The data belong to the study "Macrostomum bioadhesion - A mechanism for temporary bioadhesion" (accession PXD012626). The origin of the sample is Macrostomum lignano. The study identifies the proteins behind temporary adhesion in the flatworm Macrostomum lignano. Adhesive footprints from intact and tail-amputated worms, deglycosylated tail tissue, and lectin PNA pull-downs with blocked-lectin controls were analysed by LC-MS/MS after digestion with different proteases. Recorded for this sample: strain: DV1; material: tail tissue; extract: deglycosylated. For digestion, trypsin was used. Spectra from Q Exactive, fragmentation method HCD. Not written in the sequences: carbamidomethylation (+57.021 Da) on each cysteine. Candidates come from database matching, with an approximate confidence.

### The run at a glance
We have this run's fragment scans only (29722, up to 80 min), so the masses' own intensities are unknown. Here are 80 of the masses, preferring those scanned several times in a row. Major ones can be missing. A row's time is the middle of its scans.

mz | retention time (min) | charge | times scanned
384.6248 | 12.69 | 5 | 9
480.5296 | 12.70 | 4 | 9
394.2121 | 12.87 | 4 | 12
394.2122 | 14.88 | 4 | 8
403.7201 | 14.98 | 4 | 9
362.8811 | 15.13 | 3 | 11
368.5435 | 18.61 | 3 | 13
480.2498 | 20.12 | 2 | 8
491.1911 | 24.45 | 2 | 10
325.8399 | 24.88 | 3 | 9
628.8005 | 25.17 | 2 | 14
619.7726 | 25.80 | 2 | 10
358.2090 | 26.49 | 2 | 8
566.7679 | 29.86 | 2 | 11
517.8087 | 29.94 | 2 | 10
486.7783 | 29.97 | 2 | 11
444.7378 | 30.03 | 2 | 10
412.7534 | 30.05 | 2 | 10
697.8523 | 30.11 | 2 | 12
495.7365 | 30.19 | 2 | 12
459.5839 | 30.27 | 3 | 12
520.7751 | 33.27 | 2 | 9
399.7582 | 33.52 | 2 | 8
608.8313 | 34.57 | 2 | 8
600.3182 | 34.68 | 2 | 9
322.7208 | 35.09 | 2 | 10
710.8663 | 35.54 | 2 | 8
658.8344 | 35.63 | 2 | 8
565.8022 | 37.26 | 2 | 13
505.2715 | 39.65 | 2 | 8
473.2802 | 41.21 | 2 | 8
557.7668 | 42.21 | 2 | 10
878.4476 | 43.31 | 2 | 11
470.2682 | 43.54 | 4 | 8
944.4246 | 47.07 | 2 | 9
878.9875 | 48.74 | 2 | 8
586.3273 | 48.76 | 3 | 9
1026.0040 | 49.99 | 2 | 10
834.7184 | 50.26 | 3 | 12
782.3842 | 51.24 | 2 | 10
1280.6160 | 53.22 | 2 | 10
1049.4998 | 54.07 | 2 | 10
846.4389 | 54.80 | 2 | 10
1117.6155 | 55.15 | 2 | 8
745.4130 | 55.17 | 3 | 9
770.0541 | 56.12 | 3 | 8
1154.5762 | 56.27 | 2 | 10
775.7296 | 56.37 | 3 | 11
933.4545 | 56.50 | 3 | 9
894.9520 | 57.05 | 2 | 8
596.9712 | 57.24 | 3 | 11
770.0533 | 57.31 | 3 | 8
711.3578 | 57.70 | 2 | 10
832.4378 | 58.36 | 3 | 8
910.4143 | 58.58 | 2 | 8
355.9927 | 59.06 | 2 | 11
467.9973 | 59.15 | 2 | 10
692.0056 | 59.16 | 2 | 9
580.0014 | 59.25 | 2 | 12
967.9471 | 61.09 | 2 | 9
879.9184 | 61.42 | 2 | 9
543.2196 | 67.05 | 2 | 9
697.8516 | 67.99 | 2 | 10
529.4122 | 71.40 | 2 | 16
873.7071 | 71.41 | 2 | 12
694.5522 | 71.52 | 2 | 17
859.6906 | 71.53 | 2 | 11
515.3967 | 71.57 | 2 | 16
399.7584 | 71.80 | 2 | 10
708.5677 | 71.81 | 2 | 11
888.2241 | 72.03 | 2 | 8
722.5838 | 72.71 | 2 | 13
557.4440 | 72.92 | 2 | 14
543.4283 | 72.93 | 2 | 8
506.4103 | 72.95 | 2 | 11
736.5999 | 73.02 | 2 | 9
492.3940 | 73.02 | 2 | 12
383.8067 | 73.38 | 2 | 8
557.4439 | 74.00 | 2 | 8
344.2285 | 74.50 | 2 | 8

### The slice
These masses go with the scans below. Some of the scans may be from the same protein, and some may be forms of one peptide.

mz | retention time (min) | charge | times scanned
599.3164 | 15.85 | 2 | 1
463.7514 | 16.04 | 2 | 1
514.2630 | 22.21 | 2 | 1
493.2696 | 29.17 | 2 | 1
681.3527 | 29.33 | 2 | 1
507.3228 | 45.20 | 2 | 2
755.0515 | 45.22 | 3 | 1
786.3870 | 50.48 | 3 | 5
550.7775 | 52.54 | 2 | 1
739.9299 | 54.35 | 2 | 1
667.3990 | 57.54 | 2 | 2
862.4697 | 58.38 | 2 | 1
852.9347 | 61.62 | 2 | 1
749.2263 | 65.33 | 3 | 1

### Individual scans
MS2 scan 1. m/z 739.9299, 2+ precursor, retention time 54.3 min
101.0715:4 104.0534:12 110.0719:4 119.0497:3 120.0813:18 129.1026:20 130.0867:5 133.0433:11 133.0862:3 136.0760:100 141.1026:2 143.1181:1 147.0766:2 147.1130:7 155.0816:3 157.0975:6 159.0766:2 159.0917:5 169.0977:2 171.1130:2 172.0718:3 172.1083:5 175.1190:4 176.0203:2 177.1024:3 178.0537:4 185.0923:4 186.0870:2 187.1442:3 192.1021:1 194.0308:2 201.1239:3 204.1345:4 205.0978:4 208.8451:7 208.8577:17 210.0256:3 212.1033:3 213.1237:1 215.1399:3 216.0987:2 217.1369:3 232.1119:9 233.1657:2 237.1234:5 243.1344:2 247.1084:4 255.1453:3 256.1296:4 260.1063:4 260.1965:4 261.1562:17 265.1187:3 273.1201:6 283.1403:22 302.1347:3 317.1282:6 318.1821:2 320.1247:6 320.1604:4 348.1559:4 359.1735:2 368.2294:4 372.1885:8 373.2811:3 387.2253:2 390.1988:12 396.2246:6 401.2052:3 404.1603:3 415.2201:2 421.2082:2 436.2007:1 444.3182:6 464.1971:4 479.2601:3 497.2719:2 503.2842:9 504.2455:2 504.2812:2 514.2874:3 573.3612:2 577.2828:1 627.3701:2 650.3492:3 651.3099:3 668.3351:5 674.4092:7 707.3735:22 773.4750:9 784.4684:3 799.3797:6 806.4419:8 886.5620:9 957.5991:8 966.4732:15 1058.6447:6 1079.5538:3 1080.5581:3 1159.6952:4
Top candidate: GVYTTALVTEALLK
Confidence: very high
Source protein: Uncharacterized protein (BOX15_Mlig015366g1, A0A267GBY4)
Peak identities: [(147.11, "y1"), (260.20, "y2"), (373.28, "y3"), (444.32, "y4"), (573.36, "y5"), (674.41, "y6"), (773.48, "y7"), (886.56, "y8"), (957.60, "y9"), (1058.64, "y10"), (1159.70, "y11"), (157.10, "b2"), (320.16, "b3"), (421.21, "b4"), (130.09, "y1-NH3"), (504.25, "b5-H2O"), (129.10, "a2"), (302.13, "TEA internal"), (387.23, "TTAL internal"), (401.21, "VTEA internal"), (415.22, "TEAL internal"), (136.08, "immonium Y")]

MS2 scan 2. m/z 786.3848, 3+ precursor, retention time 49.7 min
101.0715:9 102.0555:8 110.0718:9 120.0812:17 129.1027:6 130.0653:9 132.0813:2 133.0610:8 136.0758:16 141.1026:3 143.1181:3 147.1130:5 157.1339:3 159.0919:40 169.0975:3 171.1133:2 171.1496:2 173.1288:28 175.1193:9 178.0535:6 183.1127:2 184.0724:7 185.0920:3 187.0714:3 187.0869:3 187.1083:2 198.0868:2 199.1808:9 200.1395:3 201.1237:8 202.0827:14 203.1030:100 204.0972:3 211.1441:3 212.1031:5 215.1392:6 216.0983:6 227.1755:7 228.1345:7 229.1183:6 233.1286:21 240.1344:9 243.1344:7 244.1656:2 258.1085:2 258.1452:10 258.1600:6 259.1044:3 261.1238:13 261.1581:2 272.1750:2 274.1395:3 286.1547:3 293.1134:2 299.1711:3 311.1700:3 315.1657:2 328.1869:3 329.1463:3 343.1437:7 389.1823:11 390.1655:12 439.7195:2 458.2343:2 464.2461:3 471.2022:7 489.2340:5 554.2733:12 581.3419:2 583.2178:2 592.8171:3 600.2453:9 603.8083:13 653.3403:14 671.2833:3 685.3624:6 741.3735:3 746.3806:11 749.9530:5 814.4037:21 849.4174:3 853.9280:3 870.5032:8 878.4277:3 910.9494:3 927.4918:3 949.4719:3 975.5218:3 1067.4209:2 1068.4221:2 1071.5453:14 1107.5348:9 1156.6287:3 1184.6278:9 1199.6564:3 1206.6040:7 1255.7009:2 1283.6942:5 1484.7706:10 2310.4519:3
Top candidate: unknown

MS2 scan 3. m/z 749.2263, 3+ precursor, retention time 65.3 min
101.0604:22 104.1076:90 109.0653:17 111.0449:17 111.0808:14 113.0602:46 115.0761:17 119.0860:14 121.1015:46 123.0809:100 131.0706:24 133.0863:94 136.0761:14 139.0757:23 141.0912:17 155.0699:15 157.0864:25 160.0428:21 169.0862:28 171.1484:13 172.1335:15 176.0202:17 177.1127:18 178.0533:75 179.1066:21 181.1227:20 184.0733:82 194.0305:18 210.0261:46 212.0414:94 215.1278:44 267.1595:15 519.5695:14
Top candidate: no peptide assigned

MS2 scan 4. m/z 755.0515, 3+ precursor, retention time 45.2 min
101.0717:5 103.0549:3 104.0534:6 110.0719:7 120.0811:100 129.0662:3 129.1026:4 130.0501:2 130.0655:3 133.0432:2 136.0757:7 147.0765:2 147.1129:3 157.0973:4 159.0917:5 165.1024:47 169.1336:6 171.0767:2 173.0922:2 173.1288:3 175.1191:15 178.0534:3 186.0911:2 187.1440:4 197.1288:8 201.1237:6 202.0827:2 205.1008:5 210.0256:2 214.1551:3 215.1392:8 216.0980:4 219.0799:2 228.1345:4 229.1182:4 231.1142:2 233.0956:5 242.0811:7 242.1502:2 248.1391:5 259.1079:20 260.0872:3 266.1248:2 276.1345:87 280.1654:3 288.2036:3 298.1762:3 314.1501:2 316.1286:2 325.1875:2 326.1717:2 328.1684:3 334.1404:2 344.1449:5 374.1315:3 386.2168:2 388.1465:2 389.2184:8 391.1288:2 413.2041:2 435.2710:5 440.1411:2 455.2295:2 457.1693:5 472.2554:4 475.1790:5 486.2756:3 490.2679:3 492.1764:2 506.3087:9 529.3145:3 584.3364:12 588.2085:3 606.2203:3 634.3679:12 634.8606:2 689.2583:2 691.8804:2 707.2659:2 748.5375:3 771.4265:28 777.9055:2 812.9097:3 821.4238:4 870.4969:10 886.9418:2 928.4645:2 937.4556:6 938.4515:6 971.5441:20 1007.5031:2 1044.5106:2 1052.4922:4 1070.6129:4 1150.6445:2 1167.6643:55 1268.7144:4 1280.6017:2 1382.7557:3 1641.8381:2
Top candidate: FQITMSGDNTPVTVHQAFIR picked at isotope +1
Confidence: very high
Source protein: Uncharacterized protein (BOX15_Mlig015366g1, A0A267GBY4)
Peak identities: [(175.12, "y1"), (288.20, "y2"), (435.27, "y3"), (506.31, "y4"), (634.37, "y5"), (771.43, "y6"), (386.22, "y6++"), (870.50, "y7"), (971.54, "y8"), (486.28, "y8++"), (1070.61, "y9"), (1167.66, "y10"), (584.34, "y10++"), (1268.71, "y11"), (634.86, "y11++"), (1382.76, "y12"), (691.88, "y12++"), (777.91, "y14++"), (1641.84, "y15"), (821.42, "y15++"), (886.94, "y16++"), (276.13, "b2"), (389.22, "b3"), (490.27, "b4"), (1044.51, "b19++"), (1150.64, "y10-NH3"), (812.91, "y15-NH3++"), (928.46, "y17-H2O++"), (259.11, "b2-NH3"), (472.26, "b4-H2O"), (248.14, "a2"), (169.13, "PV-CO internal"), (173.13, "VT-CO internal"), (187.14, "IT-CO internal"), (197.13, "PV internal"), (201.12, "VT internal"), (205.10, "TM-CO internal"), (214.16, "QI-CO internal"), (215.14, "IT internal"), (216.10, "NT internal"), (219.08, "MS internal"), (233.10, "TM internal"), (242.15, "QI internal"), (260.09, "SGD internal"), (266.12, "HQ internal"), (280.17, "TPV-H2O internal"), (298.18, "TPV internal"), (374.13, "SGDN internal"), (388.15, "GDNT internal"), (391.13, "MSGD internal"), (101.07, "immonium Q"), (104.05, "immonium M"), (110.07, "immonium H"), (120.08, "immonium F")]

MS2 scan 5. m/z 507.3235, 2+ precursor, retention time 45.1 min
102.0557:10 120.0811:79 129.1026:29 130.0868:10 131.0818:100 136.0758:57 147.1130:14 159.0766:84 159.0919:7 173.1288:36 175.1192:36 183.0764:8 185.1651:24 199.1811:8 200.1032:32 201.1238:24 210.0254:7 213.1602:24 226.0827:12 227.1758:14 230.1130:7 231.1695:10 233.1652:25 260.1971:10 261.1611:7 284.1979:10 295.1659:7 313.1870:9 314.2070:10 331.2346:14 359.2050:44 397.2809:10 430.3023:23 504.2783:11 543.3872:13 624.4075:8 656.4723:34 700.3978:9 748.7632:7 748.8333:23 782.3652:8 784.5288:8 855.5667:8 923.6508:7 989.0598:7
Top candidate: SAAQLLVALK
Confidence: very high
Source protein: Uncharacterized protein (BOX15_Mlig015366g1, A0A267GBY4)
Peak identities: [(147.11, "y1"), (260.20, "y2"), (331.23, "y3"), (430.30, "y4"), (543.39, "y5"), (656.47, "y6"), (784.53, "y7"), (855.57, "y8"), (159.08, "b2"), (230.11, "b3"), (129.10, "y1-H2O"), (130.09, "y1-NH3"), (314.21, "y3-NH3"), (131.08, "a2"), (284.20, "LVA internal"), (313.19, "AQL internal"), (397.28, "LLVA internal")]

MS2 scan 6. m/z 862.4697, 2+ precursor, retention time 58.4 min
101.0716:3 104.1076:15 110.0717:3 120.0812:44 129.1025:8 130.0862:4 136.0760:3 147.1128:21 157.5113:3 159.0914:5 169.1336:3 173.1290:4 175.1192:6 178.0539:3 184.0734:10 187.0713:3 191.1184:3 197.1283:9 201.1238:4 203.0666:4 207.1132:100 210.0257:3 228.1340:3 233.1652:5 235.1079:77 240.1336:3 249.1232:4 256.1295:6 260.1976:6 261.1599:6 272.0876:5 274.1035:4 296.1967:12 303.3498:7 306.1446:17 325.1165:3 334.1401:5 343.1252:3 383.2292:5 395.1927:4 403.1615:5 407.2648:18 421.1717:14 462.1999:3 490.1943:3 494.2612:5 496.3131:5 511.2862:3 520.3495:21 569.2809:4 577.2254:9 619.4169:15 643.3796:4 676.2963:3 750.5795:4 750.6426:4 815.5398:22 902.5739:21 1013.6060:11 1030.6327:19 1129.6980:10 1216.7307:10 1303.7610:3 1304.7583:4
Top candidate: SFADSSVQSPVVLFLK
Confidence: very high
Source protein: Uncharacterized protein (BOX15_Mlig015366g1, A0A267GBY4)
Peak identities: [(147.11, "y1"), (260.20, "y2"), (407.26, "y3"), (520.35, "y4"), (619.42, "y5"), (815.54, "y7"), (902.57, "y8"), (1030.63, "y9"), (1129.70, "y10"), (1216.73, "y11"), (1303.76, "y12"), (235.11, "b2"), (306.14, "b3"), (421.17, "b4"), (129.10, "y1-H2O"), (130.09, "y1-NH3"), (1013.61, "y9-NH3"), (643.38, "y12-H2O++"), (403.16, "b4-H2O"), (490.19, "b5-H2O"), (577.23, "b6-H2O"), (676.30, "b7-H2O"), (207.11, "a2"), (169.13, "PV-CO internal"), (187.07, "AD internal"), (197.13, "PV internal"), (203.07, "DS internal"), (228.13, "VQ internal"), (233.17, "LF-CO internal"), (261.16, "LF internal"), (274.10, "ADS internal"), (296.20, "PVV internal"), (334.14, "FAD internal"), (383.23, "SPVV internal"), (101.07, "immonium Q"), (120.08, "immonium F"), (1304.76, "y12 M+1")]

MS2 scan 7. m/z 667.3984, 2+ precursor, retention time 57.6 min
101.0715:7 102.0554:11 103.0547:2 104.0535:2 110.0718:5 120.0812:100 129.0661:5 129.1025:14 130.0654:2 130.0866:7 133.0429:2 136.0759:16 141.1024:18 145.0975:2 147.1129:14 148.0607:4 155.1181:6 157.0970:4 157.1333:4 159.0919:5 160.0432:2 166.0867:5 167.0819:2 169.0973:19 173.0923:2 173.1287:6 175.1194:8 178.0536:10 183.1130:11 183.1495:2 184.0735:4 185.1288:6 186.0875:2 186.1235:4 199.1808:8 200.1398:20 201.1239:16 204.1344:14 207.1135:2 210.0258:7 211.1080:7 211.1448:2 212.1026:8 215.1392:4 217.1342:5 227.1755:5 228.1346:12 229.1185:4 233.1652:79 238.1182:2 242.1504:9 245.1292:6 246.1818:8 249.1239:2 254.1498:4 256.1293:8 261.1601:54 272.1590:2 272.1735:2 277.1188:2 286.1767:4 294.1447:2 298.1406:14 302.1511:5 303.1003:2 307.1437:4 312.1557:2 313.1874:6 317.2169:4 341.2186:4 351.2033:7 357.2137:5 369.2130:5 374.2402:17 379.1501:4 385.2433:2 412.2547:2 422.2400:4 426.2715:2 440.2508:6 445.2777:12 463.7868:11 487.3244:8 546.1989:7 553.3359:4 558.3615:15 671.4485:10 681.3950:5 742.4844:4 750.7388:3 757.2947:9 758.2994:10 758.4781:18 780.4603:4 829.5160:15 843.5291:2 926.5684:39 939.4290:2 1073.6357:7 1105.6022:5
Top candidate: FLFPASIALQVK
Confidence: very high
Source protein: Uncharacterized protein (BOX15_Mlig015366g1, A0A267GBY4)
Peak identities: [(147.11, "y1"), (246.18, "y2"), (374.24, "y3"), (487.32, "y4"), (558.36, "y5"), (671.45, "y6"), (758.48, "y7"), (829.52, "y8"), (926.57, "y9"), (463.79, "y9++"), (1073.64, "y10"), (261.16, "b2"), (129.10, "y1-H2O"), (130.09, "y1-NH3"), (357.21, "y3-NH3"), (233.17, "a2"), (141.10, "PA-CO internal"), (157.13, "IA-CO internal"), (169.10, "PA internal"), (173.13, "SI-CO internal"), (183.11, "SI-H2O internal"), (185.13, "IA internal"), (200.14, "QV-CO internal"), (201.12, "SI internal"), (217.13, "FP-CO internal"), (228.13, "QV internal"), (238.12, "PAS-H2O internal"), (242.15, "LQ internal"), (245.13, "FP internal"), (254.15, "ASI-H2O internal"), (256.13, "PAS internal"), (272.16, "ASI internal"), (313.19, "ALQ internal"), (341.22, "LQV internal"), (369.21, "PASI internal"), (385.24, "SIAL internal"), (412.25, "ALQV internal"), (426.27, "IALQ internal"), (440.25, "PASIA internal"), (553.34, "PASIAL internal"), (101.07, "immonium Q"), (120.08, "immonium F")]
Likely also present: SPSCNPNPAEVTALIAGLGK (3+), giving y2 204.13, y3 317.22, y5 445.28, b5 546.20, y8 742.48, b7 757.29, y9 843.53

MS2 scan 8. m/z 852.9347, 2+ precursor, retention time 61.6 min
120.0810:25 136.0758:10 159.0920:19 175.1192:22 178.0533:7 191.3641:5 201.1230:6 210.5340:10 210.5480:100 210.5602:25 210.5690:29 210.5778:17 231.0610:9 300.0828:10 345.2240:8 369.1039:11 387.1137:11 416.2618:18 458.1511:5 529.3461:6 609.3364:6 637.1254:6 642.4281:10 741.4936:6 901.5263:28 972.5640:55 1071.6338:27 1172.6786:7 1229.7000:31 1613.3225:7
Top candidate: DDSSAGTVACVLLAGLR
Confidence: very high
Source protein: Uncharacterized protein (BOX15_Mlig015366g1, A0A267GBY4)
Peak identities: [(175.12, "y1"), (345.22, "y3"), (416.26, "y4"), (529.35, "y5"), (642.43, "y6"), (741.49, "y7"), (901.53, "y8"), (972.56, "y9"), (1071.63, "y10"), (1172.68, "y11"), (1229.70, "y12"), (231.06, "b2"), (300.08, "b3-H2O"), (387.11, "b4-H2O"), (458.15, "b5-H2O"), (201.12, "TV internal")]

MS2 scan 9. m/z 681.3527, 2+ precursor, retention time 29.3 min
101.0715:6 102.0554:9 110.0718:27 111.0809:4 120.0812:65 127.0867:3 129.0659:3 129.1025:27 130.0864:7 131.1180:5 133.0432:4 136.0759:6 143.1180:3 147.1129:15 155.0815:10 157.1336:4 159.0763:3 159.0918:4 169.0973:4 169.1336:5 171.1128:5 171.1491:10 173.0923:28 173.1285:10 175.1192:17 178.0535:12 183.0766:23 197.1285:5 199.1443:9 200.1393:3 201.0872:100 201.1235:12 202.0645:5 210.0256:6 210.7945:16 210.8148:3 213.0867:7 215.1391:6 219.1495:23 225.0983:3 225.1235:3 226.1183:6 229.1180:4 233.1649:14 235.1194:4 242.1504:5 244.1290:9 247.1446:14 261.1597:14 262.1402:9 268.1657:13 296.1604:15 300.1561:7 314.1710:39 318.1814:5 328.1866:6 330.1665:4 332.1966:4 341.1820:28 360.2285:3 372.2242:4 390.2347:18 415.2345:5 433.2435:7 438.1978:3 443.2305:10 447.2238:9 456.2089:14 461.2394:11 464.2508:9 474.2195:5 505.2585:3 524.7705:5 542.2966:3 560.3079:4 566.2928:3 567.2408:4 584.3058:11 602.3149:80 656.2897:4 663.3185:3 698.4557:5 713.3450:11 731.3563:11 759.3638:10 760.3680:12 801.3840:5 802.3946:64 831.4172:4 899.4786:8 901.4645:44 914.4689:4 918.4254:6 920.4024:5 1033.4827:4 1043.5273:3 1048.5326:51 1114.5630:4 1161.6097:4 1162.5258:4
Top candidate: EAIFVAEPDKDK
Confidence: very high
Source protein: Uncharacterized protein (BOX15_Mlig015366g1, A0A267GBY4)
Peak identities: [(147.11, "y1"), (262.14, "y2"), (390.23, "y3"), (505.26, "y4"), (602.31, "y5"), (731.36, "y6"), (802.39, "y7"), (901.46, "y8"), (1048.53, "y9"), (524.77, "y9++"), (1161.61, "y10"), (201.09, "b2"), (314.17, "b3"), (461.24, "b4"), (560.31, "b5"), (129.10, "y1-H2O"), (130.09, "y1-NH3"), (244.13, "y2-H2O"), (372.22, "y3-H2O"), (584.31, "y5-H2O"), (713.35, "y6-H2O"), (183.08, "b2-H2O"), (296.16, "b3-H2O"), (443.23, "b4-H2O"), (542.30, "b5-H2O"), (102.06, "a1"), (173.09, "a2"), (433.24, "a4"), (143.12, "VA-CO internal"), (171.11, "VA internal"), (213.09, "PD internal"), (219.15, "FV-CO internal"), (233.16, "IF-CO internal"), (247.14, "FV internal"), (261.16, "IF internal"), (300.16, "VAE internal"), (318.18, "FVA internal"), (332.20, "AIF internal"), (341.18, "PDK internal"), (360.23, "IFV internal"), (447.22, "FVAE internal"), (456.21, "PDKD internal"), (120.08, "immonium F")]

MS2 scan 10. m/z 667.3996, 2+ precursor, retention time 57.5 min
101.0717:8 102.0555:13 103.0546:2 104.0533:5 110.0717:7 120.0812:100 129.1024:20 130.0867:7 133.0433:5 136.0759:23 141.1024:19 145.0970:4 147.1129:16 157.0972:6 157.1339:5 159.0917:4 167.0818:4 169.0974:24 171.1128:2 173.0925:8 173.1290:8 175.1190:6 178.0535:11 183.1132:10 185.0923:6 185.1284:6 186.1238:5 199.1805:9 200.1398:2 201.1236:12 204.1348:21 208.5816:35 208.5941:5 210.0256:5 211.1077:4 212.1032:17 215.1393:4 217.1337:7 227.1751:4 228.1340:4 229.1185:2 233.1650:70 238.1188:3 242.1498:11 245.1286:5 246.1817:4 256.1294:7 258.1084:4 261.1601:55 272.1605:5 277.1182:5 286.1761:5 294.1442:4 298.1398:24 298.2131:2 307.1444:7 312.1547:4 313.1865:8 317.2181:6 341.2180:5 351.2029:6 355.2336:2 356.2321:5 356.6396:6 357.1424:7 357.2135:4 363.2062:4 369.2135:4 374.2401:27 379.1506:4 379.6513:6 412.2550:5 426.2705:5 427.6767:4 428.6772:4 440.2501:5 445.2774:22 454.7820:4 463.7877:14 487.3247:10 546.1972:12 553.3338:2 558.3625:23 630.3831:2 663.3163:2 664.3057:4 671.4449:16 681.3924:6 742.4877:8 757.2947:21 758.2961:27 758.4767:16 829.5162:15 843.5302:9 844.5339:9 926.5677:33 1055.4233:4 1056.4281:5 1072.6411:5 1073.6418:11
The same precursor as scan 7 and at about the same time. The peaks in common include scan 7's y4, y5, y6, y7, y8, y9, y9++ and y10.
Top candidate: FLFPASIALQVK
Confidence: very high
Source protein: Uncharacterized protein (BOX15_Mlig015366g1, A0A267GBY4)
Peak identities: [(147.11, "y1"), (246.18, "y2"), (374.24, "y3"), (487.32, "y4"), (558.36, "y5"), (671.44, "y6"), (758.48, "y7"), (829.52, "y8"), (926.57, "y9"), (463.79, "y9++"), (1073.64, "y10"), (261.16, "b2"), (129.10, "y1-H2O"), (130.09, "y1-NH3"), (356.23, "y3-H2O"), (357.21, "y3-NH3"), (454.78, "y9-H2O++"), (233.17, "a2"), (238.12, "PAS-H2O internal"), (256.13, "PAS internal"), (272.16, "ASI internal"), (298.21, "IAL internal"), (313.19, "ALQ internal"), (341.22, "LQV internal"), (369.21, "PASI internal"), (412.26, "ALQV internal"), (426.27, "IALQ internal"), (440.25, "PASIA internal"), (553.33, "PASIAL internal"), (101.07, "immonium Q"), (120.08, "immonium F")]
Likely also present: SPSCNPNPAEVTALIAGLGK (3+), giving b2 185.09, y2 204.13, y3 317.22, y5 445.28, b5 546.20, y8 742.49, b7 757.29, y9 843.53

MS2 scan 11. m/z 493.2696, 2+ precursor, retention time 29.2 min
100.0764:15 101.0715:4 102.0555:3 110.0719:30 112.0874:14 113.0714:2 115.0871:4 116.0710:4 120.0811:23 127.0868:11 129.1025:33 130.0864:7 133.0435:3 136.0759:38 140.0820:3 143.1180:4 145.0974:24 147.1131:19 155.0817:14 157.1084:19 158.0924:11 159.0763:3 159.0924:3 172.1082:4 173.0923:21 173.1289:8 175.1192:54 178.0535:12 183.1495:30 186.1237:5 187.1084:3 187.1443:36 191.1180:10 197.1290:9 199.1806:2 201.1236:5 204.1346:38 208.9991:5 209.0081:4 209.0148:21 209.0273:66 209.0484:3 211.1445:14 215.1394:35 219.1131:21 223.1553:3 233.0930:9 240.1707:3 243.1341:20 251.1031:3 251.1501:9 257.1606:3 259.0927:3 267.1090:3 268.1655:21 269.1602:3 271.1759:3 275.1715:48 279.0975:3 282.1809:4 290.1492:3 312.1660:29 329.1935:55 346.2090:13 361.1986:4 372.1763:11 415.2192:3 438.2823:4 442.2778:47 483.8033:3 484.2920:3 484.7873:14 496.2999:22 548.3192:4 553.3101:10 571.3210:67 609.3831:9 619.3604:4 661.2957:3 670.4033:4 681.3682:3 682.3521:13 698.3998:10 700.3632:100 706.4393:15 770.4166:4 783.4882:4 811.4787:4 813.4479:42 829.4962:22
Top candidate: ATIEELPGR
Confidence: very high
Source protein: Spermatogenesis-associated protein 6 N-terminal domain-containing protein (BOX15_Mlig017435g1, A0A267E8Y3)
Peak identities: [(175.12, "y1"), (329.19, "y3"), (442.28, "y4"), (571.32, "y5"), (700.36, "y6"), (813.45, "y7"), (173.09, "b2"), (415.22, "b4"), (157.11, "y1-H2O"), (158.09, "y1-NH3"), (312.17, "y3-NH3"), (553.31, "y5-H2O"), (682.35, "y6-H2O"), (155.08, "b2-H2O"), (268.17, "b3-H2O"), (145.10, "a2"), (372.18, "IEE internal"), (102.06, "immonium E"), (112.09, "immonium R-NH3")]

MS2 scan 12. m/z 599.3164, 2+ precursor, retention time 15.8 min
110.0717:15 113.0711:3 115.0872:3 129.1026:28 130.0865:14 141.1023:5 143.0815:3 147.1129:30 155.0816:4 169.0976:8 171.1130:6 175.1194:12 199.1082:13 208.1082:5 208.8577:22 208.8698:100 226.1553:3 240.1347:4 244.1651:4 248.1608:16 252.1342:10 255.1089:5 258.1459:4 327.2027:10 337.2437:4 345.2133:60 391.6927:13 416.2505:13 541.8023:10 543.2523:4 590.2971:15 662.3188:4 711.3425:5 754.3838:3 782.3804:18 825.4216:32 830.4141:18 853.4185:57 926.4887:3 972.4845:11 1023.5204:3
Top candidate: DRSPSPAAAPTK
Confidence: very high
Source protein: Spermatogenesis-associated protein 6 N-terminal domain-containing protein (BOX15_Mlig017435g1, A0A267E8Y3)
Peak identities: [(147.11, "y1"), (248.16, "y2"), (345.21, "y3"), (416.25, "y4"), (926.49, "y10"), (541.80, "y11++"), (543.25, "b5"), (711.34, "b7"), (782.38, "b8"), (391.69, "b8++"), (853.42, "b9"), (129.10, "y1-H2O"), (130.09, "y1-NH3"), (327.20, "y3-H2O"), (255.11, "b2-NH3"), (754.38, "a8"), (825.42, "a9"), (115.09, "AA-CO internal"), (141.10, "PA-CO internal"), (143.08, "AA internal"), (169.10, "PA internal"), (171.11, "PT-CO internal"), (199.11, "PT internal"), (240.13, "PAA internal")]

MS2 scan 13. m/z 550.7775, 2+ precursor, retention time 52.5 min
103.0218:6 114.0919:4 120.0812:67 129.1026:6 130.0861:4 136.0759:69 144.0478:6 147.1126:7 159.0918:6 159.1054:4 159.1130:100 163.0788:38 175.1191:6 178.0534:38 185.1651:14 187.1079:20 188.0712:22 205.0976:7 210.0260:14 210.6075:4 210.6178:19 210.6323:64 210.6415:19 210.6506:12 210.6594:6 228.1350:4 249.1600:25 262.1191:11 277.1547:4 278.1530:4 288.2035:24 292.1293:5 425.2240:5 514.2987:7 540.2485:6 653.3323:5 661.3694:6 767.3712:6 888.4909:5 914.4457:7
Top candidate: SVFNIDFMK
Confidence: very high
Source protein: Uncharacterized protein (BOX15_Mlig015366g1, A0A267GBY4)
Peak identities: [(147.11, "y1"), (278.15, "y2"), (425.22, "y3"), (540.25, "y4"), (653.33, "y5"), (767.37, "y6"), (914.45, "y7"), (187.11, "b2"), (129.10, "y1-H2O"), (130.09, "y1-NH3"), (159.11, "a2"), (120.08, "immonium F")]

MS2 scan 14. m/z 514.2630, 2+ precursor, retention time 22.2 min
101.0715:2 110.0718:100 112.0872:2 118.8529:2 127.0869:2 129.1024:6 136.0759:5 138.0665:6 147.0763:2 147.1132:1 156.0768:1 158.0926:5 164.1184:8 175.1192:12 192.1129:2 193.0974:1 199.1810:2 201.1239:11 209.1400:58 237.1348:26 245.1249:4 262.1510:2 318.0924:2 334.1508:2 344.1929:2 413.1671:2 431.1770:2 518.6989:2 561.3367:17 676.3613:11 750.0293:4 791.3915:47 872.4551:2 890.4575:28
Top candidate: HVDDSLVSR
Confidence: very high
Source protein: Spermatogenesis-associated protein 6 N-terminal domain-containing protein (BOX15_Mlig017435g1, A0A267E8Y3)
Peak identities: [(175.12, "y1"), (262.15, "y2"), (561.34, "y5"), (676.36, "y6"), (791.39, "y7"), (890.46, "y8"), (237.13, "b2"), (158.09, "y1-NH3"), (245.12, "y2-NH3"), (344.19, "y3-NH3"), (872.46, "y8-H2O"), (209.14, "a2"), (201.12, "SL internal"), (318.09, "DDS internal"), (431.18, "DDSL internal"), (110.07, "immonium H"), (112.09, "immonium R-NH3")]

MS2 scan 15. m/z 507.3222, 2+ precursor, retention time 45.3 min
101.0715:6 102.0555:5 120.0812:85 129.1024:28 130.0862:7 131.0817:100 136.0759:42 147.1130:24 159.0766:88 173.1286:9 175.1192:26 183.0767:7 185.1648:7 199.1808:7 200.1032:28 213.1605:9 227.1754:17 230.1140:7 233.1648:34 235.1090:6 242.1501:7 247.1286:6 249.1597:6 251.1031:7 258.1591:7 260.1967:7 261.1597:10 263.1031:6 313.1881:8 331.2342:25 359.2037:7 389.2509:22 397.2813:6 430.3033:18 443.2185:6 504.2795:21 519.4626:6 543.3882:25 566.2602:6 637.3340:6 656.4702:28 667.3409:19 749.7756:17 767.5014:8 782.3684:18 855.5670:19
Same precursor as scan 5 and at about the same time. Shared peaks include that scan's b3, y1, y2, y3, y4, y5, y6 and y8.
Top candidate: SAAQLLVALK
Confidence: very high
Source protein: Uncharacterized protein (BOX15_Mlig015366g1, A0A267GBY4)
Peak identities: [(147.11, "y1"), (260.20, "y2"), (331.23, "y3"), (430.30, "y4"), (543.39, "y5"), (656.47, "y6"), (855.57, "y8"), (159.08, "b2"), (230.11, "b3"), (129.10, "y1-H2O"), (130.09, "y1-NH3"), (767.50, "y7-NH3"), (131.08, "a2"), (185.16, "LV-CO internal"), (199.18, "LL-CO internal"), (200.10, "AQ internal"), (213.16, "LV internal"), (227.18, "LL internal"), (242.15, "QL internal"), (313.19, "AQL internal"), (397.28, "LLVA internal"), (101.07, "immonium Q")]

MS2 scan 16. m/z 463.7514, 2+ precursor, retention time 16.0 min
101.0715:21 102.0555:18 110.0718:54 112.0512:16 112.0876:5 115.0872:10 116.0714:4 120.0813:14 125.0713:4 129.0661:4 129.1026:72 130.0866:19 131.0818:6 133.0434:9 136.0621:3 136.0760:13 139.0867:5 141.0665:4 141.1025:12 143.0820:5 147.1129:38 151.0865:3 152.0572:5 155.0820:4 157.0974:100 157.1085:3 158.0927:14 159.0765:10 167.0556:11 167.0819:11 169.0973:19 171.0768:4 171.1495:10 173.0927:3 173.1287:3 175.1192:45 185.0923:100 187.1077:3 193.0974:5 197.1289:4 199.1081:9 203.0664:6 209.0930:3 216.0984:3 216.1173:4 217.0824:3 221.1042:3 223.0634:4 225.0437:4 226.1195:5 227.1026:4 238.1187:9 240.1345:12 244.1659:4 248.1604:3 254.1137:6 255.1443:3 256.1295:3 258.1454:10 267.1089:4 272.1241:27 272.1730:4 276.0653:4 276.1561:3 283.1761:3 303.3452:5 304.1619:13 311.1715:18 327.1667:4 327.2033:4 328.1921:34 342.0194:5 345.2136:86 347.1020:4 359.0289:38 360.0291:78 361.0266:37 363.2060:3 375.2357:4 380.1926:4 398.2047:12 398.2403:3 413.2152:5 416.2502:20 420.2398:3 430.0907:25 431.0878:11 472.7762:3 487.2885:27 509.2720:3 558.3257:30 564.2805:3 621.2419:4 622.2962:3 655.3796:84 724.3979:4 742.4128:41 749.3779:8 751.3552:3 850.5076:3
Relative to scan 12, the neutral mass is about 271.13 Da lighter. Recurring here: scan 12's y1, y2, y3 and y4. Shifted by that mass: that scan's b5 to 272.12 (b3 here).
Top candidate: SPSPAAAPTK
Confidence: very high
Source protein: Spermatogenesis-associated protein 6 N-terminal domain-containing protein (BOX15_Mlig017435g1, A0A267E8Y3)
Peak identities: [(147.11, "y1"), (248.16, "y2"), (345.21, "y3"), (416.25, "y4"), (487.29, "y5"), (558.33, "y6"), (655.38, "y7"), (328.19, "y7++"), (742.41, "y8"), (420.24, "y9++"), (185.09, "b2"), (272.12, "b3"), (129.10, "y1-H2O"), (130.09, "y1-NH3"), (327.20, "y3-H2O"), (398.24, "y4-H2O"), (724.40, "y8-H2O"), (167.08, "b2-H2O"), (254.11, "b3-H2O"), (564.28, "b7-H2O"), (157.10, "a2"), (115.09, "AA-CO internal"), (141.10, "PA-CO internal"), (143.08, "AA internal"), (169.10, "PA internal"), (199.11, "PT internal"), (238.12, "SPA-H2O internal"), (240.13, "PAA internal"), (256.13, "SPA internal"), (311.17, "PAAA internal"), (327.17, "SPAA internal"), (509.27, "PAAAPT internal")]

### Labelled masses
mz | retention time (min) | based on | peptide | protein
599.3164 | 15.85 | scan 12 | DRSPSPAAAPTK | Spermatogenesis-associated protein 6 N-terminal domain-containing protein (A0A267E8Y3)
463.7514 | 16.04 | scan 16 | SPSPAAAPTK | Spermatogenesis-associated protein 6 N-terminal domain-containing protein (A0A267E8Y3)
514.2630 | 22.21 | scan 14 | HVDDSLVSR | Spermatogenesis-associated protein 6 N-terminal domain-containing protein (A0A267E8Y3)
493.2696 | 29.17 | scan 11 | ATIEELPGR | Spermatogenesis-associated protein 6 N-terminal domain-containing protein (A0A267E8Y3)
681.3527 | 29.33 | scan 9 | EAIFVAEPDKDK | Uncharacterized protein (A0A267GBY4)
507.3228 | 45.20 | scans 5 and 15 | SAAQLLVALK | Uncharacterized protein (A0A267GBY4)
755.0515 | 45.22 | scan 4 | FQITMSGDNTPVTVHQAFIR picked at isotope +1 | Uncharacterized protein (A0A267GBY4)
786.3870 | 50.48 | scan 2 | unknown | -
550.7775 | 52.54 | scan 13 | SVFNIDFMK | Uncharacterized protein (A0A267GBY4)
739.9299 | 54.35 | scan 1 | GVYTTALVTEALLK | Uncharacterized protein (A0A267GBY4)
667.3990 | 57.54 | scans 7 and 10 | FLFPASIALQVK | Uncharacterized protein (A0A267GBY4)
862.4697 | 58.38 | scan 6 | SFADSSVQSPVVLFLK | Uncharacterized protein (A0A267GBY4)
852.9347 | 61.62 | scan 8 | DDSSAGTVACVLLAGLR | Uncharacterized protein (A0A267GBY4)
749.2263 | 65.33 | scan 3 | unknown | -

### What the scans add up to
- Scans 1, 4, 5, 6, 7, 8, 9, 10, 13 and 15: 8 peptides of Uncharacterized protein (BOX15_Mlig015366g1, A0A267GBY4). These scans cover residues 151-167, 202-215, 248-273, 335-343, 364-375, 425-444 and 453-464 of its 650 residues.
- Scans 11, 12, 14 and 16: 4 peptides of Spermatogenesis-associated protein 6 N-terminal domain-containing protein (BOX15_Mlig017435g1, A0A267E8Y3). These scans cover residues 153-161, 234-242 and 308-319 of its 392 residues.